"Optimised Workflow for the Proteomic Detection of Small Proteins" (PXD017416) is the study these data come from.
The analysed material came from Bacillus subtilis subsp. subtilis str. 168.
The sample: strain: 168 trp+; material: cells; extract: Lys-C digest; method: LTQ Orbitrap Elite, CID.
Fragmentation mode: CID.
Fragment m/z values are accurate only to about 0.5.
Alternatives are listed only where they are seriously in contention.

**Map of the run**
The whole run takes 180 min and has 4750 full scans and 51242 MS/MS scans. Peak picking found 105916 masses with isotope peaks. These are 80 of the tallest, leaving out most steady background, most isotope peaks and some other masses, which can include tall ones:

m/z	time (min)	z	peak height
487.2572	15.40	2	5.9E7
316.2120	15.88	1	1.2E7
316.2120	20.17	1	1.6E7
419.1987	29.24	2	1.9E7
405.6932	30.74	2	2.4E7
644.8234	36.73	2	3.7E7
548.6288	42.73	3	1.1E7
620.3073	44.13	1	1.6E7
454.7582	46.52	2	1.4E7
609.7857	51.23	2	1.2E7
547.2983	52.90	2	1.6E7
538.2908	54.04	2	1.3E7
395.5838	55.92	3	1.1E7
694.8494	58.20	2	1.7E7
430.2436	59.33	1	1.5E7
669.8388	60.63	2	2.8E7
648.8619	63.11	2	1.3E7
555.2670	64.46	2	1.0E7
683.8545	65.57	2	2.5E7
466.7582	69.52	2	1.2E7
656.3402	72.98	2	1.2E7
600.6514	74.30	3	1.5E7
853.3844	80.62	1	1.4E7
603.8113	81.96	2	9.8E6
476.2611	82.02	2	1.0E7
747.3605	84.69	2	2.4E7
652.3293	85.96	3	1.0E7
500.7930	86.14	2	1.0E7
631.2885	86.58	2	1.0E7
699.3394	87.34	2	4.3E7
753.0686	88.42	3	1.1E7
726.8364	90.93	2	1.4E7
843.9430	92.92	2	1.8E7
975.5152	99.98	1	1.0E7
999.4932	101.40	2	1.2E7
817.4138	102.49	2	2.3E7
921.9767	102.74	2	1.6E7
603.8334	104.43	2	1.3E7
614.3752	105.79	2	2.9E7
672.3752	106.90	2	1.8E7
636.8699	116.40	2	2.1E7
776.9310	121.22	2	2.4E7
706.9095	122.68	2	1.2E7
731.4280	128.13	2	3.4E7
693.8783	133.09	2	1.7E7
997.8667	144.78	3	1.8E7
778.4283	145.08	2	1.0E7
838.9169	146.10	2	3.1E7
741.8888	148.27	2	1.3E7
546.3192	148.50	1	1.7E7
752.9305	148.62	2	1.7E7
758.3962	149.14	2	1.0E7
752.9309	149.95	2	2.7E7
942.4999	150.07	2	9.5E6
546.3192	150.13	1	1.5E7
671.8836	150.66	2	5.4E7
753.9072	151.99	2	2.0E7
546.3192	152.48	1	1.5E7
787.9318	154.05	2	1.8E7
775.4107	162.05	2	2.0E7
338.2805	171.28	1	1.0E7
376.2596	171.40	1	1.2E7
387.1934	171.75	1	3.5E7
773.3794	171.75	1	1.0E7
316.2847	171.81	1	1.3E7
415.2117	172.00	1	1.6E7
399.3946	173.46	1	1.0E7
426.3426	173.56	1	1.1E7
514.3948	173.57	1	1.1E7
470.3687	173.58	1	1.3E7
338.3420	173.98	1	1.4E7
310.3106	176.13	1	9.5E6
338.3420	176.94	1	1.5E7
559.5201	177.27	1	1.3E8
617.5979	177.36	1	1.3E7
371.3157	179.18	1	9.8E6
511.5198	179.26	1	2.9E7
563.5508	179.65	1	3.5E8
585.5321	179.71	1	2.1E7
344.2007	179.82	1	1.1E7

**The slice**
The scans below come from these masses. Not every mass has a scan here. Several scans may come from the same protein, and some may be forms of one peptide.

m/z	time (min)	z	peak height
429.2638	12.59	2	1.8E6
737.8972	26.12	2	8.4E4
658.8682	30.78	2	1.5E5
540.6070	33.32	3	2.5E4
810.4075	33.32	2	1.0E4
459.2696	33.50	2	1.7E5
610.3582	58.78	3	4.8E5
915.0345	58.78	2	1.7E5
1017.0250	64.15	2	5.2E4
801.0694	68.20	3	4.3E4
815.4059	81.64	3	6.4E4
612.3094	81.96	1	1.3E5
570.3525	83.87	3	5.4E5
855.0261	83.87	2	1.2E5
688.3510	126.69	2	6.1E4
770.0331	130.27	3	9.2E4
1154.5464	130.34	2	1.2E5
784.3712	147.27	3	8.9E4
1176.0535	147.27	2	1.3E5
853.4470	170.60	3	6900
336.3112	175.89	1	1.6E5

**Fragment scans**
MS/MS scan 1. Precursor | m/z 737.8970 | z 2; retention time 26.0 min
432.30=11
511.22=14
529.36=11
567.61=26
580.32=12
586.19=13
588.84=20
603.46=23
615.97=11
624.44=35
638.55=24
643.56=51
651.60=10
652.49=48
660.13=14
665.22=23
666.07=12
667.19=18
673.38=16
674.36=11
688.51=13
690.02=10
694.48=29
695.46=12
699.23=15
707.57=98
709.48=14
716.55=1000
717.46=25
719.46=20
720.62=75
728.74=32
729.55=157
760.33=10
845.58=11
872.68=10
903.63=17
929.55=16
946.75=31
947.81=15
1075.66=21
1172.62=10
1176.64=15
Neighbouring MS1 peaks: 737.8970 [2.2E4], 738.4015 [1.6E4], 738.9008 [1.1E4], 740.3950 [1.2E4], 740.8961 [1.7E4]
First choice: VGAATETELK[Carbamyl]ERK, 90%
Protein: Chaperonin GroEL (groEL, P28598)
Assigned peaks: 588.84 (y9++), 603.46 (y4), 624.44 (y10++), 716.55 (y5), 717.46 (y5 iso1), 946.75 (y7), 947.81 (y7 iso1), 1075.66 (y8)

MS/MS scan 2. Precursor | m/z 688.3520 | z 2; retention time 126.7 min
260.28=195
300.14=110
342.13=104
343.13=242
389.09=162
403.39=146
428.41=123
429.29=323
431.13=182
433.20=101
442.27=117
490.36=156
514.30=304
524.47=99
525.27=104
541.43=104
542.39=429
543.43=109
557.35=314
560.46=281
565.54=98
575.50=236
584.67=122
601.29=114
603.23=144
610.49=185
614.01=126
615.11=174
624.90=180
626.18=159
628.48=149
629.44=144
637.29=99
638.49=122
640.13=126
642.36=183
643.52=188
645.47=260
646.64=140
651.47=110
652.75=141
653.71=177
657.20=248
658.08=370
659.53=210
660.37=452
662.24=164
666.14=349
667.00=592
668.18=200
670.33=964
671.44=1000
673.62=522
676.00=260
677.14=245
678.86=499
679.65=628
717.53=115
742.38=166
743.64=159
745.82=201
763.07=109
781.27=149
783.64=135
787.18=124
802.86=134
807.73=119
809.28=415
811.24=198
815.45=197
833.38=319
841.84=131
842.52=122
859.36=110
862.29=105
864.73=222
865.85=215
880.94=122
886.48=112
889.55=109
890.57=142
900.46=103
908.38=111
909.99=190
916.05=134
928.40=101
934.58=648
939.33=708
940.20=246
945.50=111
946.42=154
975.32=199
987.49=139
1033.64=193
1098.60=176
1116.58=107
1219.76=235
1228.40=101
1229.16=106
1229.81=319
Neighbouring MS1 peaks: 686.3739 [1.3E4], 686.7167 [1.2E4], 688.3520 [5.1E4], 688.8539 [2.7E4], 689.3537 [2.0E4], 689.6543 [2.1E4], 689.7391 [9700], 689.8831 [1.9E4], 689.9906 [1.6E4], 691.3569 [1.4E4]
First choice: [Carbamyl]-IGEVTDDLTEIK, 85%; else other, 15%
Protein: Putative efflux system component YknX (yknX, O31710)
Assigned peaks: 260.28 (y2), 343.13 (b3), 389.09 (y3), 442.27 (b4), 490.36 (y4), 525.27 (b5-H2O), 603.23 (y5), 610.49 (y11++), 658.08 (b6), 679.65 (parent-H2O++), 833.38 (y7), 886.48 (b8), 934.58 (y8), 987.49 (b9), 1033.64 (y9), 1116.58 (b10), 1219.76 (y11)

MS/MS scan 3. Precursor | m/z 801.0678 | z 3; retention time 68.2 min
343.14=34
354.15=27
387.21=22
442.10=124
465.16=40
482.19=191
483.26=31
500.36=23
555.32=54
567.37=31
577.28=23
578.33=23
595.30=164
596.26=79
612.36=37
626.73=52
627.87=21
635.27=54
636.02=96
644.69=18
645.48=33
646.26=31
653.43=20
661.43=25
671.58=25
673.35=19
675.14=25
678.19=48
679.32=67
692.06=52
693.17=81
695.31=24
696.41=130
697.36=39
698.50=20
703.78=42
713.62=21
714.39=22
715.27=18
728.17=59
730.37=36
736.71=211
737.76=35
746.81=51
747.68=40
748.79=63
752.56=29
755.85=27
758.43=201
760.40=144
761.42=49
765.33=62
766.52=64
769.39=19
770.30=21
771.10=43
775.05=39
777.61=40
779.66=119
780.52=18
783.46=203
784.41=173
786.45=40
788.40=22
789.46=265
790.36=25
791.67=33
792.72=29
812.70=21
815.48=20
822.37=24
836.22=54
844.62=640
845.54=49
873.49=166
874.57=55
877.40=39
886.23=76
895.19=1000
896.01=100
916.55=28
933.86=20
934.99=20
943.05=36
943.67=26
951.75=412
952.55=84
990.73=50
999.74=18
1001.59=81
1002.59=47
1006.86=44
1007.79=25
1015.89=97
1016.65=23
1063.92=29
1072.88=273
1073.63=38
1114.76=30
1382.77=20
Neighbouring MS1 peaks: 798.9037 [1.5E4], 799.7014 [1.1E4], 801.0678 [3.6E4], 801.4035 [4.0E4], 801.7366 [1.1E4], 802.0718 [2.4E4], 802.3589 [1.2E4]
First choice: EQNQLTSESNRLQIDQIQEK, 99%
Protein: Putative efflux system component YknX (yknX, O31710)
Assigned peaks: 354.15 (b3-H2O), 482.19 (b4-H2O), 595.30 (b5-H2O), 636.02 (y10++), 645.48 (y5), 693.17 (y11++), 696.41 (b6-H2O), 714.39 (b6), 736.71 (y12++), 758.43 (y19+++), 760.40 (y6), 761.42 (y6 iso1), 783.46 (b7-H2O), 844.62 (y14++), 873.49 (y7), 874.57 (y7 iso1), 895.19 (y15++), 951.75 (y16++), 1001.59 (y8), 1002.59 (y8 iso1), 1015.89 (y17++), 1072.88 (y18++), 1114.76 (y9)

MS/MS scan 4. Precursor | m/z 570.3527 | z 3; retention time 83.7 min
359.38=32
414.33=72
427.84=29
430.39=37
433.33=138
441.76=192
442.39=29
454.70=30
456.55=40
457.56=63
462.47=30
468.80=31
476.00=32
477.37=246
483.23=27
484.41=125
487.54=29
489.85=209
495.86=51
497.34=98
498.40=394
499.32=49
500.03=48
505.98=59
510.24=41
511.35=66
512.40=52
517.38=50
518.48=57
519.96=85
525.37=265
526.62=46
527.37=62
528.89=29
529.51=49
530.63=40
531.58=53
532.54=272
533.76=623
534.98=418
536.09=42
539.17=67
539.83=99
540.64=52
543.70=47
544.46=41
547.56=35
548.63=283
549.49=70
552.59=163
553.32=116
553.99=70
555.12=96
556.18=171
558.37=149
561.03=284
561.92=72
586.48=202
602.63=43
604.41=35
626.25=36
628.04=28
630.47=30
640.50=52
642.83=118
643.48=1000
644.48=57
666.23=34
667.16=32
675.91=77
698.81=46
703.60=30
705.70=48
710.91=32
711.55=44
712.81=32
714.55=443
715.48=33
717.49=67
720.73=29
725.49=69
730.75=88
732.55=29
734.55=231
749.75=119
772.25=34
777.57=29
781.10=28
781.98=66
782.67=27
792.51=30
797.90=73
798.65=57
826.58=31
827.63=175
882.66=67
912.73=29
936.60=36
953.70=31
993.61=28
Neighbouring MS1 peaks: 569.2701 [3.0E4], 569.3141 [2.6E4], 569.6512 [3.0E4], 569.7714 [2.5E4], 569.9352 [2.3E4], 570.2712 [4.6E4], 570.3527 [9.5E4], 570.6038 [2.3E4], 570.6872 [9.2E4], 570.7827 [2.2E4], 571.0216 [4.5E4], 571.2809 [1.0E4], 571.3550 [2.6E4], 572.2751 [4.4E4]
First choice: LQERLAK[Carbamyl]LAGGVAVIK, 85%; else other, 15%
Protein: Chaperonin GroEL (groEL, P28598)
Assigned peaks: 359.38 (y3), 430.39 (y4), 441.76 (b7++), 498.40 (b8++), 527.37 (b4), 529.51 (y5), 533.76 (b9++), 586.48 (y6), 643.48 (y7), 644.48 (y7 iso1), 711.55 (b6), 714.55 (y8), 715.48 (y8 iso1), 734.55 (y14++), 827.63 (y9), 882.66 (b7)

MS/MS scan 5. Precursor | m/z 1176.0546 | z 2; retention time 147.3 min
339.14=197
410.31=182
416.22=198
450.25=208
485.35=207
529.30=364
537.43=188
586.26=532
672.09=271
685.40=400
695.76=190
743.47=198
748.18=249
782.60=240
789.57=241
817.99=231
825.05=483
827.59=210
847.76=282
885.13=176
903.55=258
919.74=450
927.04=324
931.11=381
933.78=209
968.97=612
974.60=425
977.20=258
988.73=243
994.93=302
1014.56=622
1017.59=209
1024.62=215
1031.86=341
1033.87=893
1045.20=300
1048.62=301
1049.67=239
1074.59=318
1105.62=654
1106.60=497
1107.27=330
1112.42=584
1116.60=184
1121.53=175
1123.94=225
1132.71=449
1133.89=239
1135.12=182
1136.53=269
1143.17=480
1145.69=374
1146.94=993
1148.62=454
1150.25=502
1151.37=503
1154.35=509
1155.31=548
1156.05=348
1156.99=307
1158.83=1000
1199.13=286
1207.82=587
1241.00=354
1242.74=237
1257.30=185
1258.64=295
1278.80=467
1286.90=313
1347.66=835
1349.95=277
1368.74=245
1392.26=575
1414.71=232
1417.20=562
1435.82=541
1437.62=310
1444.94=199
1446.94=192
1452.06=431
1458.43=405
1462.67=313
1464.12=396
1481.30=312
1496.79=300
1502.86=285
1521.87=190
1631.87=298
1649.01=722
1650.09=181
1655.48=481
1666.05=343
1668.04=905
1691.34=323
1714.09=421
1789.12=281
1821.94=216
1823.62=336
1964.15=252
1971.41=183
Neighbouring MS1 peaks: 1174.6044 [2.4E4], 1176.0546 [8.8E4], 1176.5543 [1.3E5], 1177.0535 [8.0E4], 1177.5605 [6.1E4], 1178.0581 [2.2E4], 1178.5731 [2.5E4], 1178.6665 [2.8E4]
First choice: [Carbamyl]-NEEIGVGFNAATGEWVNMIEK, 90%
Protein: Chaperonin GroEL (groEL, P28598)
Assigned peaks: 416.22 (b3), 529.30 (b4), 586.26 (b5), 685.40 (b6), 1048.62 (y8), 1049.67 (y8 iso1), 1074.59 (b10), 1105.62 (y9), 1106.60 (y9 iso1), 1145.69 (b11), 1414.71 (b14-H2O), 1462.67 (y13)

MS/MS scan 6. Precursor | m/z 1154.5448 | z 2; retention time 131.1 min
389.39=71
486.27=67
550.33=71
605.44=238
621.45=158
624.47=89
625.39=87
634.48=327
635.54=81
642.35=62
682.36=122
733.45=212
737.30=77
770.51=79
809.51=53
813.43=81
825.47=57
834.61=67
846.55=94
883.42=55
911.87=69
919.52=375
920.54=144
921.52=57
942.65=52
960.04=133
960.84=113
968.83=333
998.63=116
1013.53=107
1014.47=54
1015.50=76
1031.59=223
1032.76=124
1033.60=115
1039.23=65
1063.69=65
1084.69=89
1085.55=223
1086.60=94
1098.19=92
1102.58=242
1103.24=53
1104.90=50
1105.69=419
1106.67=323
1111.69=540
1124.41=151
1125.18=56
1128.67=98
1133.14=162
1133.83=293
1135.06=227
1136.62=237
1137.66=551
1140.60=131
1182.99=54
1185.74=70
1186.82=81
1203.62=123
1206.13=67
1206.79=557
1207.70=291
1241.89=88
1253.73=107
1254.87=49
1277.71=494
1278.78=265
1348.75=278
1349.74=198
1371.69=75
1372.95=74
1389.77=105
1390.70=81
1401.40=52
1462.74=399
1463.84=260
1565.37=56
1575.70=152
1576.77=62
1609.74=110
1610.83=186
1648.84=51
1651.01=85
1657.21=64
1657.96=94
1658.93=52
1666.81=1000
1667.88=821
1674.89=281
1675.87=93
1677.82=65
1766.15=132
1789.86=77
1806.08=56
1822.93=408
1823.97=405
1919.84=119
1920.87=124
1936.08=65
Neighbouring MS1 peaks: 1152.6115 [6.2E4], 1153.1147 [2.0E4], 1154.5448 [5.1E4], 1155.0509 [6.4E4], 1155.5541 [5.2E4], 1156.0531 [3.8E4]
Against scan 5, this peptide measures about 43.02 Da lighter. Shared peaks include scan 5's y9 and y13. Shifted by that mass: scan 5's b4 to 486.27, b6 to 642.35, b10 to 1031.59, b11 to 1102.58.
First choice: NEEIGVGFNAATGEWVNMIEK, 99%
Protein: Chaperonin GroEL (groEL, P28598)
Assigned peaks: 389.39 (y3), 486.27 (b4), 624.47 (b6-H2O), 634.48 (y5), 635.54 (y5 iso1), 642.35 (b6), 682.36 (b7-NH3), 733.45 (y6), 846.55 (b8), 883.42 (y16++), 919.52 (y7), 920.54 (y7 iso1), 942.65 (b9-H2O), 968.83 (y18++), 1013.53 (b10-H2O), 1031.59 (b10), 1032.76 (b10 iso1), 1084.69 (b11-H2O), 1085.55 (b11-NH3), 1086.60 (b11-NH3 iso1), 1102.58 (b11), 1105.69 (y9), 1106.67 (y9 iso1), 1185.74 (b12-H2O), 1203.62 (b12), 1206.79 (y10), 1207.70 (y10 iso1), 1277.71 (y11), 1278.78 (y11 iso1), 1348.75 (y12), 1349.74 (y12 iso1), 1371.69 (b14-H2O), 1389.77 (b14), 1390.70 (b14 iso1), 1462.74 (y13), 1463.84 (y13 iso1), 1575.70 (b15), 1576.77 (b15 iso1), 1609.74 (y14), 1648.84 (y15-H2O), 1666.81 (y15), 1667.88 (y15 iso1), 1674.89 (b16), 1675.87 (b16 iso1), 1806.08 (y17-NH3), 1822.93 (y17), 1823.97 (y17 iso1), 1919.84 (b18), 1920.87 (b18 iso1), 1936.08 (y18)

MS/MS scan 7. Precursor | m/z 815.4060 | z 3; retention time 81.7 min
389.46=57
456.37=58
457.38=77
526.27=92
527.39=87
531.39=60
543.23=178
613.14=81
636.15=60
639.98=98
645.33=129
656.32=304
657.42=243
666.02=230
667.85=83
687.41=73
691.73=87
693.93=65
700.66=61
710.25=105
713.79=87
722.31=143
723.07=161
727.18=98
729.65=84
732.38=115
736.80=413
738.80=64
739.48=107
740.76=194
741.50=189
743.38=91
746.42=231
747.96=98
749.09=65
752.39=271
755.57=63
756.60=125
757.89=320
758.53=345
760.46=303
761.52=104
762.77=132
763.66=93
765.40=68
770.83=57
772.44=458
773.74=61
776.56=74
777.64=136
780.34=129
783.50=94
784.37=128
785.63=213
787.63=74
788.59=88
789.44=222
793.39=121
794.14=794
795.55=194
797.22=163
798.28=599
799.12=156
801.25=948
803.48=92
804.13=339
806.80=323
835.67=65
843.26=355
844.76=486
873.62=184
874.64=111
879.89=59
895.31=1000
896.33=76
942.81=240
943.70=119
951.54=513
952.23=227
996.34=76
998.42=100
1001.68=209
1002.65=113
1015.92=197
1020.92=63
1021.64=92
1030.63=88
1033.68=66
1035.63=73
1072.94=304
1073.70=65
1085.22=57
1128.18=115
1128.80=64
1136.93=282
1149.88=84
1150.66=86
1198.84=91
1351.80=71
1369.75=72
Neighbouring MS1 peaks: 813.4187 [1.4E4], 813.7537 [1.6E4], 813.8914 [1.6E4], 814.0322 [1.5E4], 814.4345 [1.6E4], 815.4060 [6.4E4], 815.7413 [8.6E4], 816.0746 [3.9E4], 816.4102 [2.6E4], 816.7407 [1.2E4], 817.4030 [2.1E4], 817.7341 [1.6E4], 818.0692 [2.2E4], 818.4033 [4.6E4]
Compared with scan 3, this peptide measures about 43.01 Da heavier. The peaks in common include scan 3's y10++, y12++, y14++, y15++, y16++, y17++, y18++ and y19+++.
First choice: [Carbamyl]-EQNQLTSESNRLQIDQIQEK, 80%; else other, 20%
Protein: Putative efflux system component YknX (yknX, O31710), if the peptide is right
Assigned peaks: 526.27 (b4-NH3), 543.23 (b4), 636.15 (y10++), 645.33 (y5), 656.32 (b5), 666.02 (b11++), 722.31 (b12++), 736.80 (y12++), 739.48 (b6-H2O), 743.38 (y6-NH3), 758.53 (y19+++), 760.46 (y6), 761.52 (y6 iso1), 777.64 (b13-H2O++), 801.25 (y13++), 835.67 (y14-H2O++), 843.26 (b14++), 844.76 (y14++), 873.62 (y7), 874.64 (y7 iso1), 895.31 (y15++), 951.54 (y16++), 1001.68 (y8), 1002.65 (y8 iso1), 1015.92 (y17++), 1072.94 (y18++), 1085.22 (b18++), 1136.93 (y19++), 1149.88 (b19++)

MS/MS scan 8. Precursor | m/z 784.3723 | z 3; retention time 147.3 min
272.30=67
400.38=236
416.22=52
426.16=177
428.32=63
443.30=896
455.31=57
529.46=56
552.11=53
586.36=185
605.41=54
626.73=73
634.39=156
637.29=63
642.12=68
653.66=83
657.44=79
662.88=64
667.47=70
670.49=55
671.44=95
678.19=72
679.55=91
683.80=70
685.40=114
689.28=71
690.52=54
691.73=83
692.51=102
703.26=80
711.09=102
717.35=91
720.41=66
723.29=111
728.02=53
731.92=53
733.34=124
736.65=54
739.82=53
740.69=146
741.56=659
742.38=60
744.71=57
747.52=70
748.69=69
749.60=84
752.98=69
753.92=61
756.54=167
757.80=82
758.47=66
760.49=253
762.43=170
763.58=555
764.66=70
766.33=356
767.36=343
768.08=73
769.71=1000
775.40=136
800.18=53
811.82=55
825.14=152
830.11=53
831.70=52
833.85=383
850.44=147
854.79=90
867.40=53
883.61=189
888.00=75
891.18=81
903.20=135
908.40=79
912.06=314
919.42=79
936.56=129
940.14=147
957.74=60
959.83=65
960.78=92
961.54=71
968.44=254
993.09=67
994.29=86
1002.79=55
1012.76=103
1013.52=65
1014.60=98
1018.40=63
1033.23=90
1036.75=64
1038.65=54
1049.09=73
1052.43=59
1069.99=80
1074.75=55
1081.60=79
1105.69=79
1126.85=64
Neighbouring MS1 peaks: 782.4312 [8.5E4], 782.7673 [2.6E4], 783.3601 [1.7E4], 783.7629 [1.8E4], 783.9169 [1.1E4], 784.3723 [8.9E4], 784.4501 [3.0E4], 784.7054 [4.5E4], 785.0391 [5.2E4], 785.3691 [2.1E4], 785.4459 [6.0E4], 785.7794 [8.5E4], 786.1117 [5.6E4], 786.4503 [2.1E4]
The same neutral mass as scan 5, in a different charge state and at about the same time. Recurring here: scan 5's b3, b5, b6 and y9.
First choice: [Carbamyl]-NEEIGVGFNAATGEWVNMIEK, 85%; else other, 15%
Protein: Chaperonin GroEL (groEL, P28598)
Assigned peaks: 416.22 (b3), 586.36 (b5), 634.39 (y5), 685.40 (b6), 731.92 (y13++), 733.34 (y6), 825.14 (y15-H2O++), 833.85 (y15++), 850.44 (b16-H2O++), 883.61 (y16++), 912.06 (y17++), 919.42 (y7), 968.44 (y18++), 1033.23 (y19++), 1105.69 (y9)

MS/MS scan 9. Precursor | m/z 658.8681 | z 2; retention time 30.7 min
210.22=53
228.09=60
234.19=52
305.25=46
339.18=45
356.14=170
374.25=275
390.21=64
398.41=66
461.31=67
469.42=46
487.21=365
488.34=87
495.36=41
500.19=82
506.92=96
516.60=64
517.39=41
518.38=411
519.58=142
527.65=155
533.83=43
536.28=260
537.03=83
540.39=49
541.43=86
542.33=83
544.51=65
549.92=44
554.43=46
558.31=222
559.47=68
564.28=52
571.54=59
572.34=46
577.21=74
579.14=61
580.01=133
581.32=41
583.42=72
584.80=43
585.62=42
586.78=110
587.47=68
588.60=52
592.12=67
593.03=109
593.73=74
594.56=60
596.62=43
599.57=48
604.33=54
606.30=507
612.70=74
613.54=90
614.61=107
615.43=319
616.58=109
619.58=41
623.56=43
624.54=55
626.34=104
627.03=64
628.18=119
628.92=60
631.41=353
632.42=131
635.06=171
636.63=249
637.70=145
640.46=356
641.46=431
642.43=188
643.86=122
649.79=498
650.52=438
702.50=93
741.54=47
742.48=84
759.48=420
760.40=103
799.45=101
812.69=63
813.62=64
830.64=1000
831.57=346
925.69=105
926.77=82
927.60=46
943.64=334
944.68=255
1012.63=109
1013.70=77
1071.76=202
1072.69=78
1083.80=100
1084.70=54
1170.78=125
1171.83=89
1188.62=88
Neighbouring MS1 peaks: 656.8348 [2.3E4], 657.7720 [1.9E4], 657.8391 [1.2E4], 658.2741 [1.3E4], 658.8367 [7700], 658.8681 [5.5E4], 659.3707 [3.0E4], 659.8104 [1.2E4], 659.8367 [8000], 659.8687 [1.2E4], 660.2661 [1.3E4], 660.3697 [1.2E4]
First choice: [Carbamidomethyl]-STQIAQLGRASK, 70%; else other, 30%
Protein: Chaperonin GroEL (groEL, P28598), if the peptide is right
Assigned peaks: 228.09 (b2-H2O), 234.19 (y2), 305.25 (y3), 356.14 (b3-H2O), 374.25 (b3), 461.31 (y4), 469.42 (b4-H2O), 487.21 (b4), 488.34 (b4 iso1), 506.92 (b9++), 518.38 (y5), 540.39 (b5-H2O), 541.43 (b5-NH3), 558.31 (b5), 559.47 (b5 iso1), 631.41 (y6), 632.42 (y6 iso1), 649.79 (parent-H2O++), 741.54 (y7-H2O), 742.48 (y7-NH3), 759.48 (y7), 760.40 (y7 iso1), 799.45 (b7), 813.62 (y8-NH3), 830.64 (y8), 831.57 (y8 iso1), 943.64 (y9), 944.68 (y9 iso1), 1012.63 (b9), 1013.70 (b9 iso1), 1071.76 (y10), 1072.69 (y10 iso1), 1083.80 (b10), 1084.70 (b10 iso1), 1170.78 (b11), 1171.83 (b11 iso1)

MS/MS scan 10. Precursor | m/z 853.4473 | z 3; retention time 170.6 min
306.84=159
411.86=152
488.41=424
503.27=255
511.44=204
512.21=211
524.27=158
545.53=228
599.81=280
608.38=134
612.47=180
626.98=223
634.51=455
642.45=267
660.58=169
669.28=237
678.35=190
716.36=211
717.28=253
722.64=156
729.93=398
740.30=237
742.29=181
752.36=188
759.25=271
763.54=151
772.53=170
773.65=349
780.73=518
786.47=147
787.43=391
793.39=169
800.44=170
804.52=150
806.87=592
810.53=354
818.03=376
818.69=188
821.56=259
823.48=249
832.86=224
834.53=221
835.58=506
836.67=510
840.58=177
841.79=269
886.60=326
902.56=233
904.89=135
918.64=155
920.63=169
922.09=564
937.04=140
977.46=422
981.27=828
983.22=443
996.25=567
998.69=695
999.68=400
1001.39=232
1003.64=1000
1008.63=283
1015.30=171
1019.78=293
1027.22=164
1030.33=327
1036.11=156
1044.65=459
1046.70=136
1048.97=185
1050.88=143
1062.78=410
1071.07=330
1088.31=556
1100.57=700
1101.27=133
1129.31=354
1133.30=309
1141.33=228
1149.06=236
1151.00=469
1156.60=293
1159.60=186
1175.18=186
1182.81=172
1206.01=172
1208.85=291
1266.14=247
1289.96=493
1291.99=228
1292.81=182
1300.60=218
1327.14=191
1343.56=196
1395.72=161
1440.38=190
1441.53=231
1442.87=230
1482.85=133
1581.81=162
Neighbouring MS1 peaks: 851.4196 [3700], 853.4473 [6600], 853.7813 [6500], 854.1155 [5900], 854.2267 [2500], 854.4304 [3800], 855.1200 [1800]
First choice: [Carbamyl]-AMLEDIAVLTGGEVITEDLGLDLK, 85%; else other, 15%
Protein: Chaperonin GroEL (groEL, P28598)
Assigned peaks: 488.41 (y4), 545.53 (y5), 716.36 (b6), 729.93 (y14++), 773.65 (y7), 780.73 (y15++), 787.43 (b7), 886.60 (b8 or y17++), 902.56 (y8), 922.09 (y18++), 998.69 (b19-H2O++), 1003.64 (y9), 1027.22 (b20-H2O++ or y20-H2O++), 1036.11 (y20++ or b20++), 1100.57 (b10 or y21++), 1141.33 (b22-H2O++), 1343.56 (b13), 1442.87 (b14)

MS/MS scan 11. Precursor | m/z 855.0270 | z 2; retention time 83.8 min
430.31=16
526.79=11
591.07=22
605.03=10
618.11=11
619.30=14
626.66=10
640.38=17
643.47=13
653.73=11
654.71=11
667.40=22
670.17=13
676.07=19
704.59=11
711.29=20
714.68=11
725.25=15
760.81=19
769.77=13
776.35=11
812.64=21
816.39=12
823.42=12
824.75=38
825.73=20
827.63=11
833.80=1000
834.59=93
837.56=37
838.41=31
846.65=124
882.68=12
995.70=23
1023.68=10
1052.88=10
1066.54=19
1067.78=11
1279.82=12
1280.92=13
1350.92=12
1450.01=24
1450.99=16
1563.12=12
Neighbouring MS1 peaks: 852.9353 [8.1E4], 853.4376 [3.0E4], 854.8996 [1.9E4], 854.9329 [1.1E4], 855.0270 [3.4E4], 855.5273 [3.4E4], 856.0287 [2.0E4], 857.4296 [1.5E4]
First choice: LQERLAK[Carbamyl]LAGGVAVIK, 85%; else [Carbamyl]-LQERLAKLAGGVAVIK, 5%
Too few site-determining ions to place the modification firmly.
Protein: Chaperonin GroEL (groEL, P28598)
Assigned peaks, assuming the first: 591.07 (b11++), 711.29 (b6), 995.70 (b8)

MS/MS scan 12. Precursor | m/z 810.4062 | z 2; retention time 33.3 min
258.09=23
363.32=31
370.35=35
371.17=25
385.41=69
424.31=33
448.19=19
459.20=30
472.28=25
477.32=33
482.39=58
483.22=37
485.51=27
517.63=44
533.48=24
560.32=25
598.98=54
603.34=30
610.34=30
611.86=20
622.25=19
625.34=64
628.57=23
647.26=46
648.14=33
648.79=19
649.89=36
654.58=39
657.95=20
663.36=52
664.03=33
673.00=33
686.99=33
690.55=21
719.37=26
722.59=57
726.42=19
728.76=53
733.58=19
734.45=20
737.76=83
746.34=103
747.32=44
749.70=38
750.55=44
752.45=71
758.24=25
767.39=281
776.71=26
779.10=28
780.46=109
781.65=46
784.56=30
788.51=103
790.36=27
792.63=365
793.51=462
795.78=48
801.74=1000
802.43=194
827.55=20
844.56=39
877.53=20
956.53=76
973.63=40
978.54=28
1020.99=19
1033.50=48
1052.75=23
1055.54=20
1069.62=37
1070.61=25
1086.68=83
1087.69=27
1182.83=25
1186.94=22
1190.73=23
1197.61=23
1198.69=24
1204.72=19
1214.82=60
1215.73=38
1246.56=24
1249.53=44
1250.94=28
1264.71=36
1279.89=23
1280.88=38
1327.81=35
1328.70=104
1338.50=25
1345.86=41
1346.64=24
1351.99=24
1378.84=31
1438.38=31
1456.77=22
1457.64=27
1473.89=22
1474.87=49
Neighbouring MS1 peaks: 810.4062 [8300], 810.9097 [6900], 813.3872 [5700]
First choice: QIESERTELQMQK, 99%
Protein: Putative efflux system component YknX (yknX, O31710)
Assigned peaks: 726.42 (b6-NH3), 737.76 (y12-H2O++ or b12++), 746.34 (y12++), 801.74 (parent-H2O++), 827.55 (b7-NH3), 844.56 (b7), 877.53 (y7), 956.53 (b8-NH3), 973.63 (b8), 1069.62 (b9-NH3), 1070.61 (b9-NH3 iso1), 1086.68 (b9), 1087.69 (b9 iso1), 1197.61 (b10-NH3), 1214.82 (b10), 1215.73 (b10 iso1), 1327.81 (b11-H2O), 1328.70 (b11-NH3), 1345.86 (b11), 1378.84 (y11), 1456.77 (b12-NH3), 1474.87 (y12-NH3)

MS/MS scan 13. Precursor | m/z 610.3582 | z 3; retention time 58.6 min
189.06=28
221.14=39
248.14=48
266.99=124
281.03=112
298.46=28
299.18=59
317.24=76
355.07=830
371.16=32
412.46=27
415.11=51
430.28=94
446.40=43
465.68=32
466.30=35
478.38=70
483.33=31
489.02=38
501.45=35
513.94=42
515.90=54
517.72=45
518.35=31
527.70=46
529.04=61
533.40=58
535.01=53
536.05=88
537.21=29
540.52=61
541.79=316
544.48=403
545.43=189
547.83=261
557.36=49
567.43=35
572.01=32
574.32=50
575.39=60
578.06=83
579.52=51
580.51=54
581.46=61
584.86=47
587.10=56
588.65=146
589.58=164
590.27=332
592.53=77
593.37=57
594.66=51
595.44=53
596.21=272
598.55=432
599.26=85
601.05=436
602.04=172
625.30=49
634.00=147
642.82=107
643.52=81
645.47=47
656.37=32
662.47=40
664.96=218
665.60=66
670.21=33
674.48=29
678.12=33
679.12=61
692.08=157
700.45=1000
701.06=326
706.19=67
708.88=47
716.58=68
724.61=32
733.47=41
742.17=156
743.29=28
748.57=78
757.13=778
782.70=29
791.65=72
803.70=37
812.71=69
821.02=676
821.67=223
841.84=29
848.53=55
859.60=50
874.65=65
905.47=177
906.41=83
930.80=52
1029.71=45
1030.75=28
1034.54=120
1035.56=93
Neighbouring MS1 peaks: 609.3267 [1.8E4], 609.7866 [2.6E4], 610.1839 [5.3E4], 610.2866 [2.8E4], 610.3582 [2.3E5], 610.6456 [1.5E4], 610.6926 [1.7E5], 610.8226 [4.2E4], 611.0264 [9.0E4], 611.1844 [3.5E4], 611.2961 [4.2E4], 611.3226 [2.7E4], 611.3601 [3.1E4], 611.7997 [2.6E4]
First choice: STQIAQLGRASK[Carbamyl]VVVTK, 90%
Protein: Chaperonin GroEL (groEL, P28598)
Assigned peaks: 189.06 (b2), 248.14 (y2), 317.24 (b3), 430.28 (b4), 446.40 (y4), 544.48 (y10++), 547.83 (y15+++), 601.05 (y11++), 634.00 (b12-H2O++), 642.82 (b12++), 664.96 (y12++), 700.45 (y13++), 716.58 (y6), 742.17 (b14++), 757.13 (y14++), 821.02 (y15++), 874.65 (y8)

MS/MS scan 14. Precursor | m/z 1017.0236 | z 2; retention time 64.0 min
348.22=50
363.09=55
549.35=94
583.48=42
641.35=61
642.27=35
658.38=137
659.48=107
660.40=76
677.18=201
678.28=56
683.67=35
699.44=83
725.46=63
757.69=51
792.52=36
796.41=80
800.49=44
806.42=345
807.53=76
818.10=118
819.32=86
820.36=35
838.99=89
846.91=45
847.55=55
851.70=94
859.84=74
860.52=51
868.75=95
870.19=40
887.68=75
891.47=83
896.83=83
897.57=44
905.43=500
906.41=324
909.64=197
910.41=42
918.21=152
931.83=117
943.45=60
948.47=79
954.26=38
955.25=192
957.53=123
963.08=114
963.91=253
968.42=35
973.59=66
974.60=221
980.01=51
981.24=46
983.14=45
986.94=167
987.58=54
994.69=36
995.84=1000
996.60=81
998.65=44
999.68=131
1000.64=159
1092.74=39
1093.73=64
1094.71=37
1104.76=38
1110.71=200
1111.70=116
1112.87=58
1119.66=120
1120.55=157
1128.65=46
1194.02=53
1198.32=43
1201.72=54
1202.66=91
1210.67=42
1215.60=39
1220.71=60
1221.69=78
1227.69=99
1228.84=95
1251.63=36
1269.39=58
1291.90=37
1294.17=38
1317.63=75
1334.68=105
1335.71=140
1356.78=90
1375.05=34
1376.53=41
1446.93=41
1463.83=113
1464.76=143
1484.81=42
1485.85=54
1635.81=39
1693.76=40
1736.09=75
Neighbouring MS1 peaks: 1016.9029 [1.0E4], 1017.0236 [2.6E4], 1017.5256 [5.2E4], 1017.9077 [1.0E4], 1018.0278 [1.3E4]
First choice: VVVTK[Carbamyl]ENTTIVEGAGETDK, 55%; else [Carbamyl]-VVVTKENTTIVEGAGETDK, 35%
Too few site-determining ions to place the modification firmly.
Protein: Chaperonin GroEL (groEL, P28598)
Assigned peaks, assuming the first: 363.09 (y3), 549.35 (y5), 699.44 (b6), 796.41 (b7-NH3), 806.42 (y8), 807.53 (y8 iso1), 818.10 (y15++), 868.75 (y16++), 897.57 (b8-NH3), 905.43 (y9), 906.41 (y9 iso1), 918.21 (y17++), 987.58 (a9), 998.65 (b9-NH3), 1000.64 (y10-H2O), 1110.71 (b10-H2O), 1119.66 (y11), 1128.65 (b10), 1202.66 (y12-H2O), 1210.67 (b11-NH3), 1220.71 (y12), 1227.69 (b11), 1228.84 (b11 iso1), 1317.63 (y13-NH3), 1334.68 (y13), 1356.78 (b12), 1463.83 (y14), 1484.81 (b14)

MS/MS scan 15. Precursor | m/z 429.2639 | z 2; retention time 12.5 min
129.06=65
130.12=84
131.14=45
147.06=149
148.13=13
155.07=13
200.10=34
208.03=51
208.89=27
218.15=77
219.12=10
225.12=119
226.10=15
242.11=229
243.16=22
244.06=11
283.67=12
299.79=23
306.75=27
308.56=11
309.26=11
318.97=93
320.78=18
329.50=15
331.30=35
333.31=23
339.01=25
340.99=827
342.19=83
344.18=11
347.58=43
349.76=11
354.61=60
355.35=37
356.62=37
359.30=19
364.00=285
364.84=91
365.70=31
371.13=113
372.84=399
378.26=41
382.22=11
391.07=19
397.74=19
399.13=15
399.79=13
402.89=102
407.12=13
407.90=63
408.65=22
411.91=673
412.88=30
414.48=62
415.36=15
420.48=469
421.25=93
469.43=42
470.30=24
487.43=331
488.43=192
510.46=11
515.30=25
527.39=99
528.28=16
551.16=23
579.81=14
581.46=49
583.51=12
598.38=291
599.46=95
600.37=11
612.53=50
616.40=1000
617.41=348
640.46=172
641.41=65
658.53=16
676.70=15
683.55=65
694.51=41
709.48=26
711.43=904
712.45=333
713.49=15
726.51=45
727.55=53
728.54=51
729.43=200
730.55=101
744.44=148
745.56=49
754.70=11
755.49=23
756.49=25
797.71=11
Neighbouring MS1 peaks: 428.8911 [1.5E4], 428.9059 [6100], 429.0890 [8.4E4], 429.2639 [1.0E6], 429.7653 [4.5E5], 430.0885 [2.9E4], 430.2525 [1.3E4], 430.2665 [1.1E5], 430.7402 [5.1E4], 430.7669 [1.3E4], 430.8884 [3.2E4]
First choice: LQERLAK, 95%
Protein: Chaperonin GroEL (groEL, P28598)
Assigned peaks: 129.06 (y1-H2O), 130.12 (y1-NH3), 147.06 (y1), 200.10 (y2-H2O), 218.15 (y2), 225.12 (b2-NH3), 242.11 (b2), 331.30 (y3), 371.13 (b3), 372.84 (y6++), 420.48 (parent-H2O++), 487.43 (y4), 527.39 (b4), 528.28 (b4 iso1), 598.38 (y5-H2O), 599.46 (y5-H2O iso1), 616.40 (y5), 617.41 (y5 iso1), 640.46 (b5), 641.41 (b5 iso1), 694.51 (b6-NH3), 711.43 (b6), 712.45 (b6 iso1), 726.51 (y6-H2O), 744.44 (y6), 745.56 (y6 iso1)

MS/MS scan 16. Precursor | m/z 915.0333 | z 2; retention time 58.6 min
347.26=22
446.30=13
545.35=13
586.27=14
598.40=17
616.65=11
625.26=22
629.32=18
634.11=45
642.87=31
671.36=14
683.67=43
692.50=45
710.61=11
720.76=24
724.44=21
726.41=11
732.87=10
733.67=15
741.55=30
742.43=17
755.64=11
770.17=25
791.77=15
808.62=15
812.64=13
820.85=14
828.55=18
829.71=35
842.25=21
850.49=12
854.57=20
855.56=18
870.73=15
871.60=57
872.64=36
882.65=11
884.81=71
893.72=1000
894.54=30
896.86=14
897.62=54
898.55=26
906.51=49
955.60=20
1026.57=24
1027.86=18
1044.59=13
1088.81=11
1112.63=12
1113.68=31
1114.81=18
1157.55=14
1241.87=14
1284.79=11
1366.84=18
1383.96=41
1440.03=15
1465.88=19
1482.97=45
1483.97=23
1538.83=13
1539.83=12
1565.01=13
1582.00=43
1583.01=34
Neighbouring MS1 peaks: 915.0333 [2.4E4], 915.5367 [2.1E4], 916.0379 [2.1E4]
First choice: STQIAQLGRASK[Carbamyl]VVVTK, 90%
Protein: Chaperonin GroEL (groEL, P28598)
Assigned peaks: 347.26 (y3), 724.44 (b7-H2O), 842.25 (b16++), 871.60 (y16++), 955.60 (b9), 1026.57 (b10), 1113.68 (b11), 1114.81 (b11 iso1), 1284.79 (b12), 1383.96 (b13), 1482.97 (b14), 1483.97 (b14 iso1), 1582.00 (b15), 1583.01 (b15 iso1)

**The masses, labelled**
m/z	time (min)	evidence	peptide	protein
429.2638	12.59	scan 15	LQERLAK	groEL
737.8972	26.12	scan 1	VGAATETELK[Carbamyl]ERK	groEL
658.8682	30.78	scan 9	[Carbamidomethyl]-STQIAQLGRASK (uncertain)	groEL, if the peptide is right
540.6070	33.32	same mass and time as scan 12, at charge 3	QIESERTELQMQK	yknX
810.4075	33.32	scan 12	QIESERTELQMQK	yknX
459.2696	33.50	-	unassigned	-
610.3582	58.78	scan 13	STQIAQLGRASK[Carbamyl]VVVTK	groEL
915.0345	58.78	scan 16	STQIAQLGRASK[Carbamyl]VVVTK	groEL
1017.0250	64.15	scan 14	VVVTK[Carbamyl]ENTTIVEGAGETDK (site uncertain)	groEL
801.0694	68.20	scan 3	EQNQLTSESNRLQIDQIQEK	yknX
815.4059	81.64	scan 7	[Carbamyl]-EQNQLTSESNRLQIDQIQEK (uncertain)	yknX, if the peptide is right
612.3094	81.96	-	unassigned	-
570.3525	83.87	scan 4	LQERLAK[Carbamyl]LAGGVAVIK	groEL
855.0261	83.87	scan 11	LQERLAK[Carbamyl]LAGGVAVIK (site uncertain)	groEL
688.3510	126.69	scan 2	[Carbamyl]-IGEVTDDLTEIK	yknX
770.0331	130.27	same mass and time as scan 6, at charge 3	NEEIGVGFNAATGEWVNMIEK	groEL
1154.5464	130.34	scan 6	NEEIGVGFNAATGEWVNMIEK	groEL
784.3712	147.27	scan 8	[Carbamyl]-NEEIGVGFNAATGEWVNMIEK	groEL
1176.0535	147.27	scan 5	[Carbamyl]-NEEIGVGFNAATGEWVNMIEK	groEL
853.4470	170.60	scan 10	[Carbamyl]-AMLEDIAVLTGGEVITEDLGLDLK	groEL
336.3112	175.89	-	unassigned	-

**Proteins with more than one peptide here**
- Scans 1, 4, 5, 6, 8, 10, 11, 13, 14, 15 and 16: 7 peptides of Chaperonin GroEL (groEL, P28598). These scans cover residues 285-339, 363-391 and 468-488 of its 544 residues. Scan 9 may belong here too.
- Scans 2, 3 and 12: 3 peptides of Putative efflux system component YknX (yknX, O31710). These scans cover residues 104-123, 146-158 and 341-352 of its 377 residues. Scan 7 may belong here too.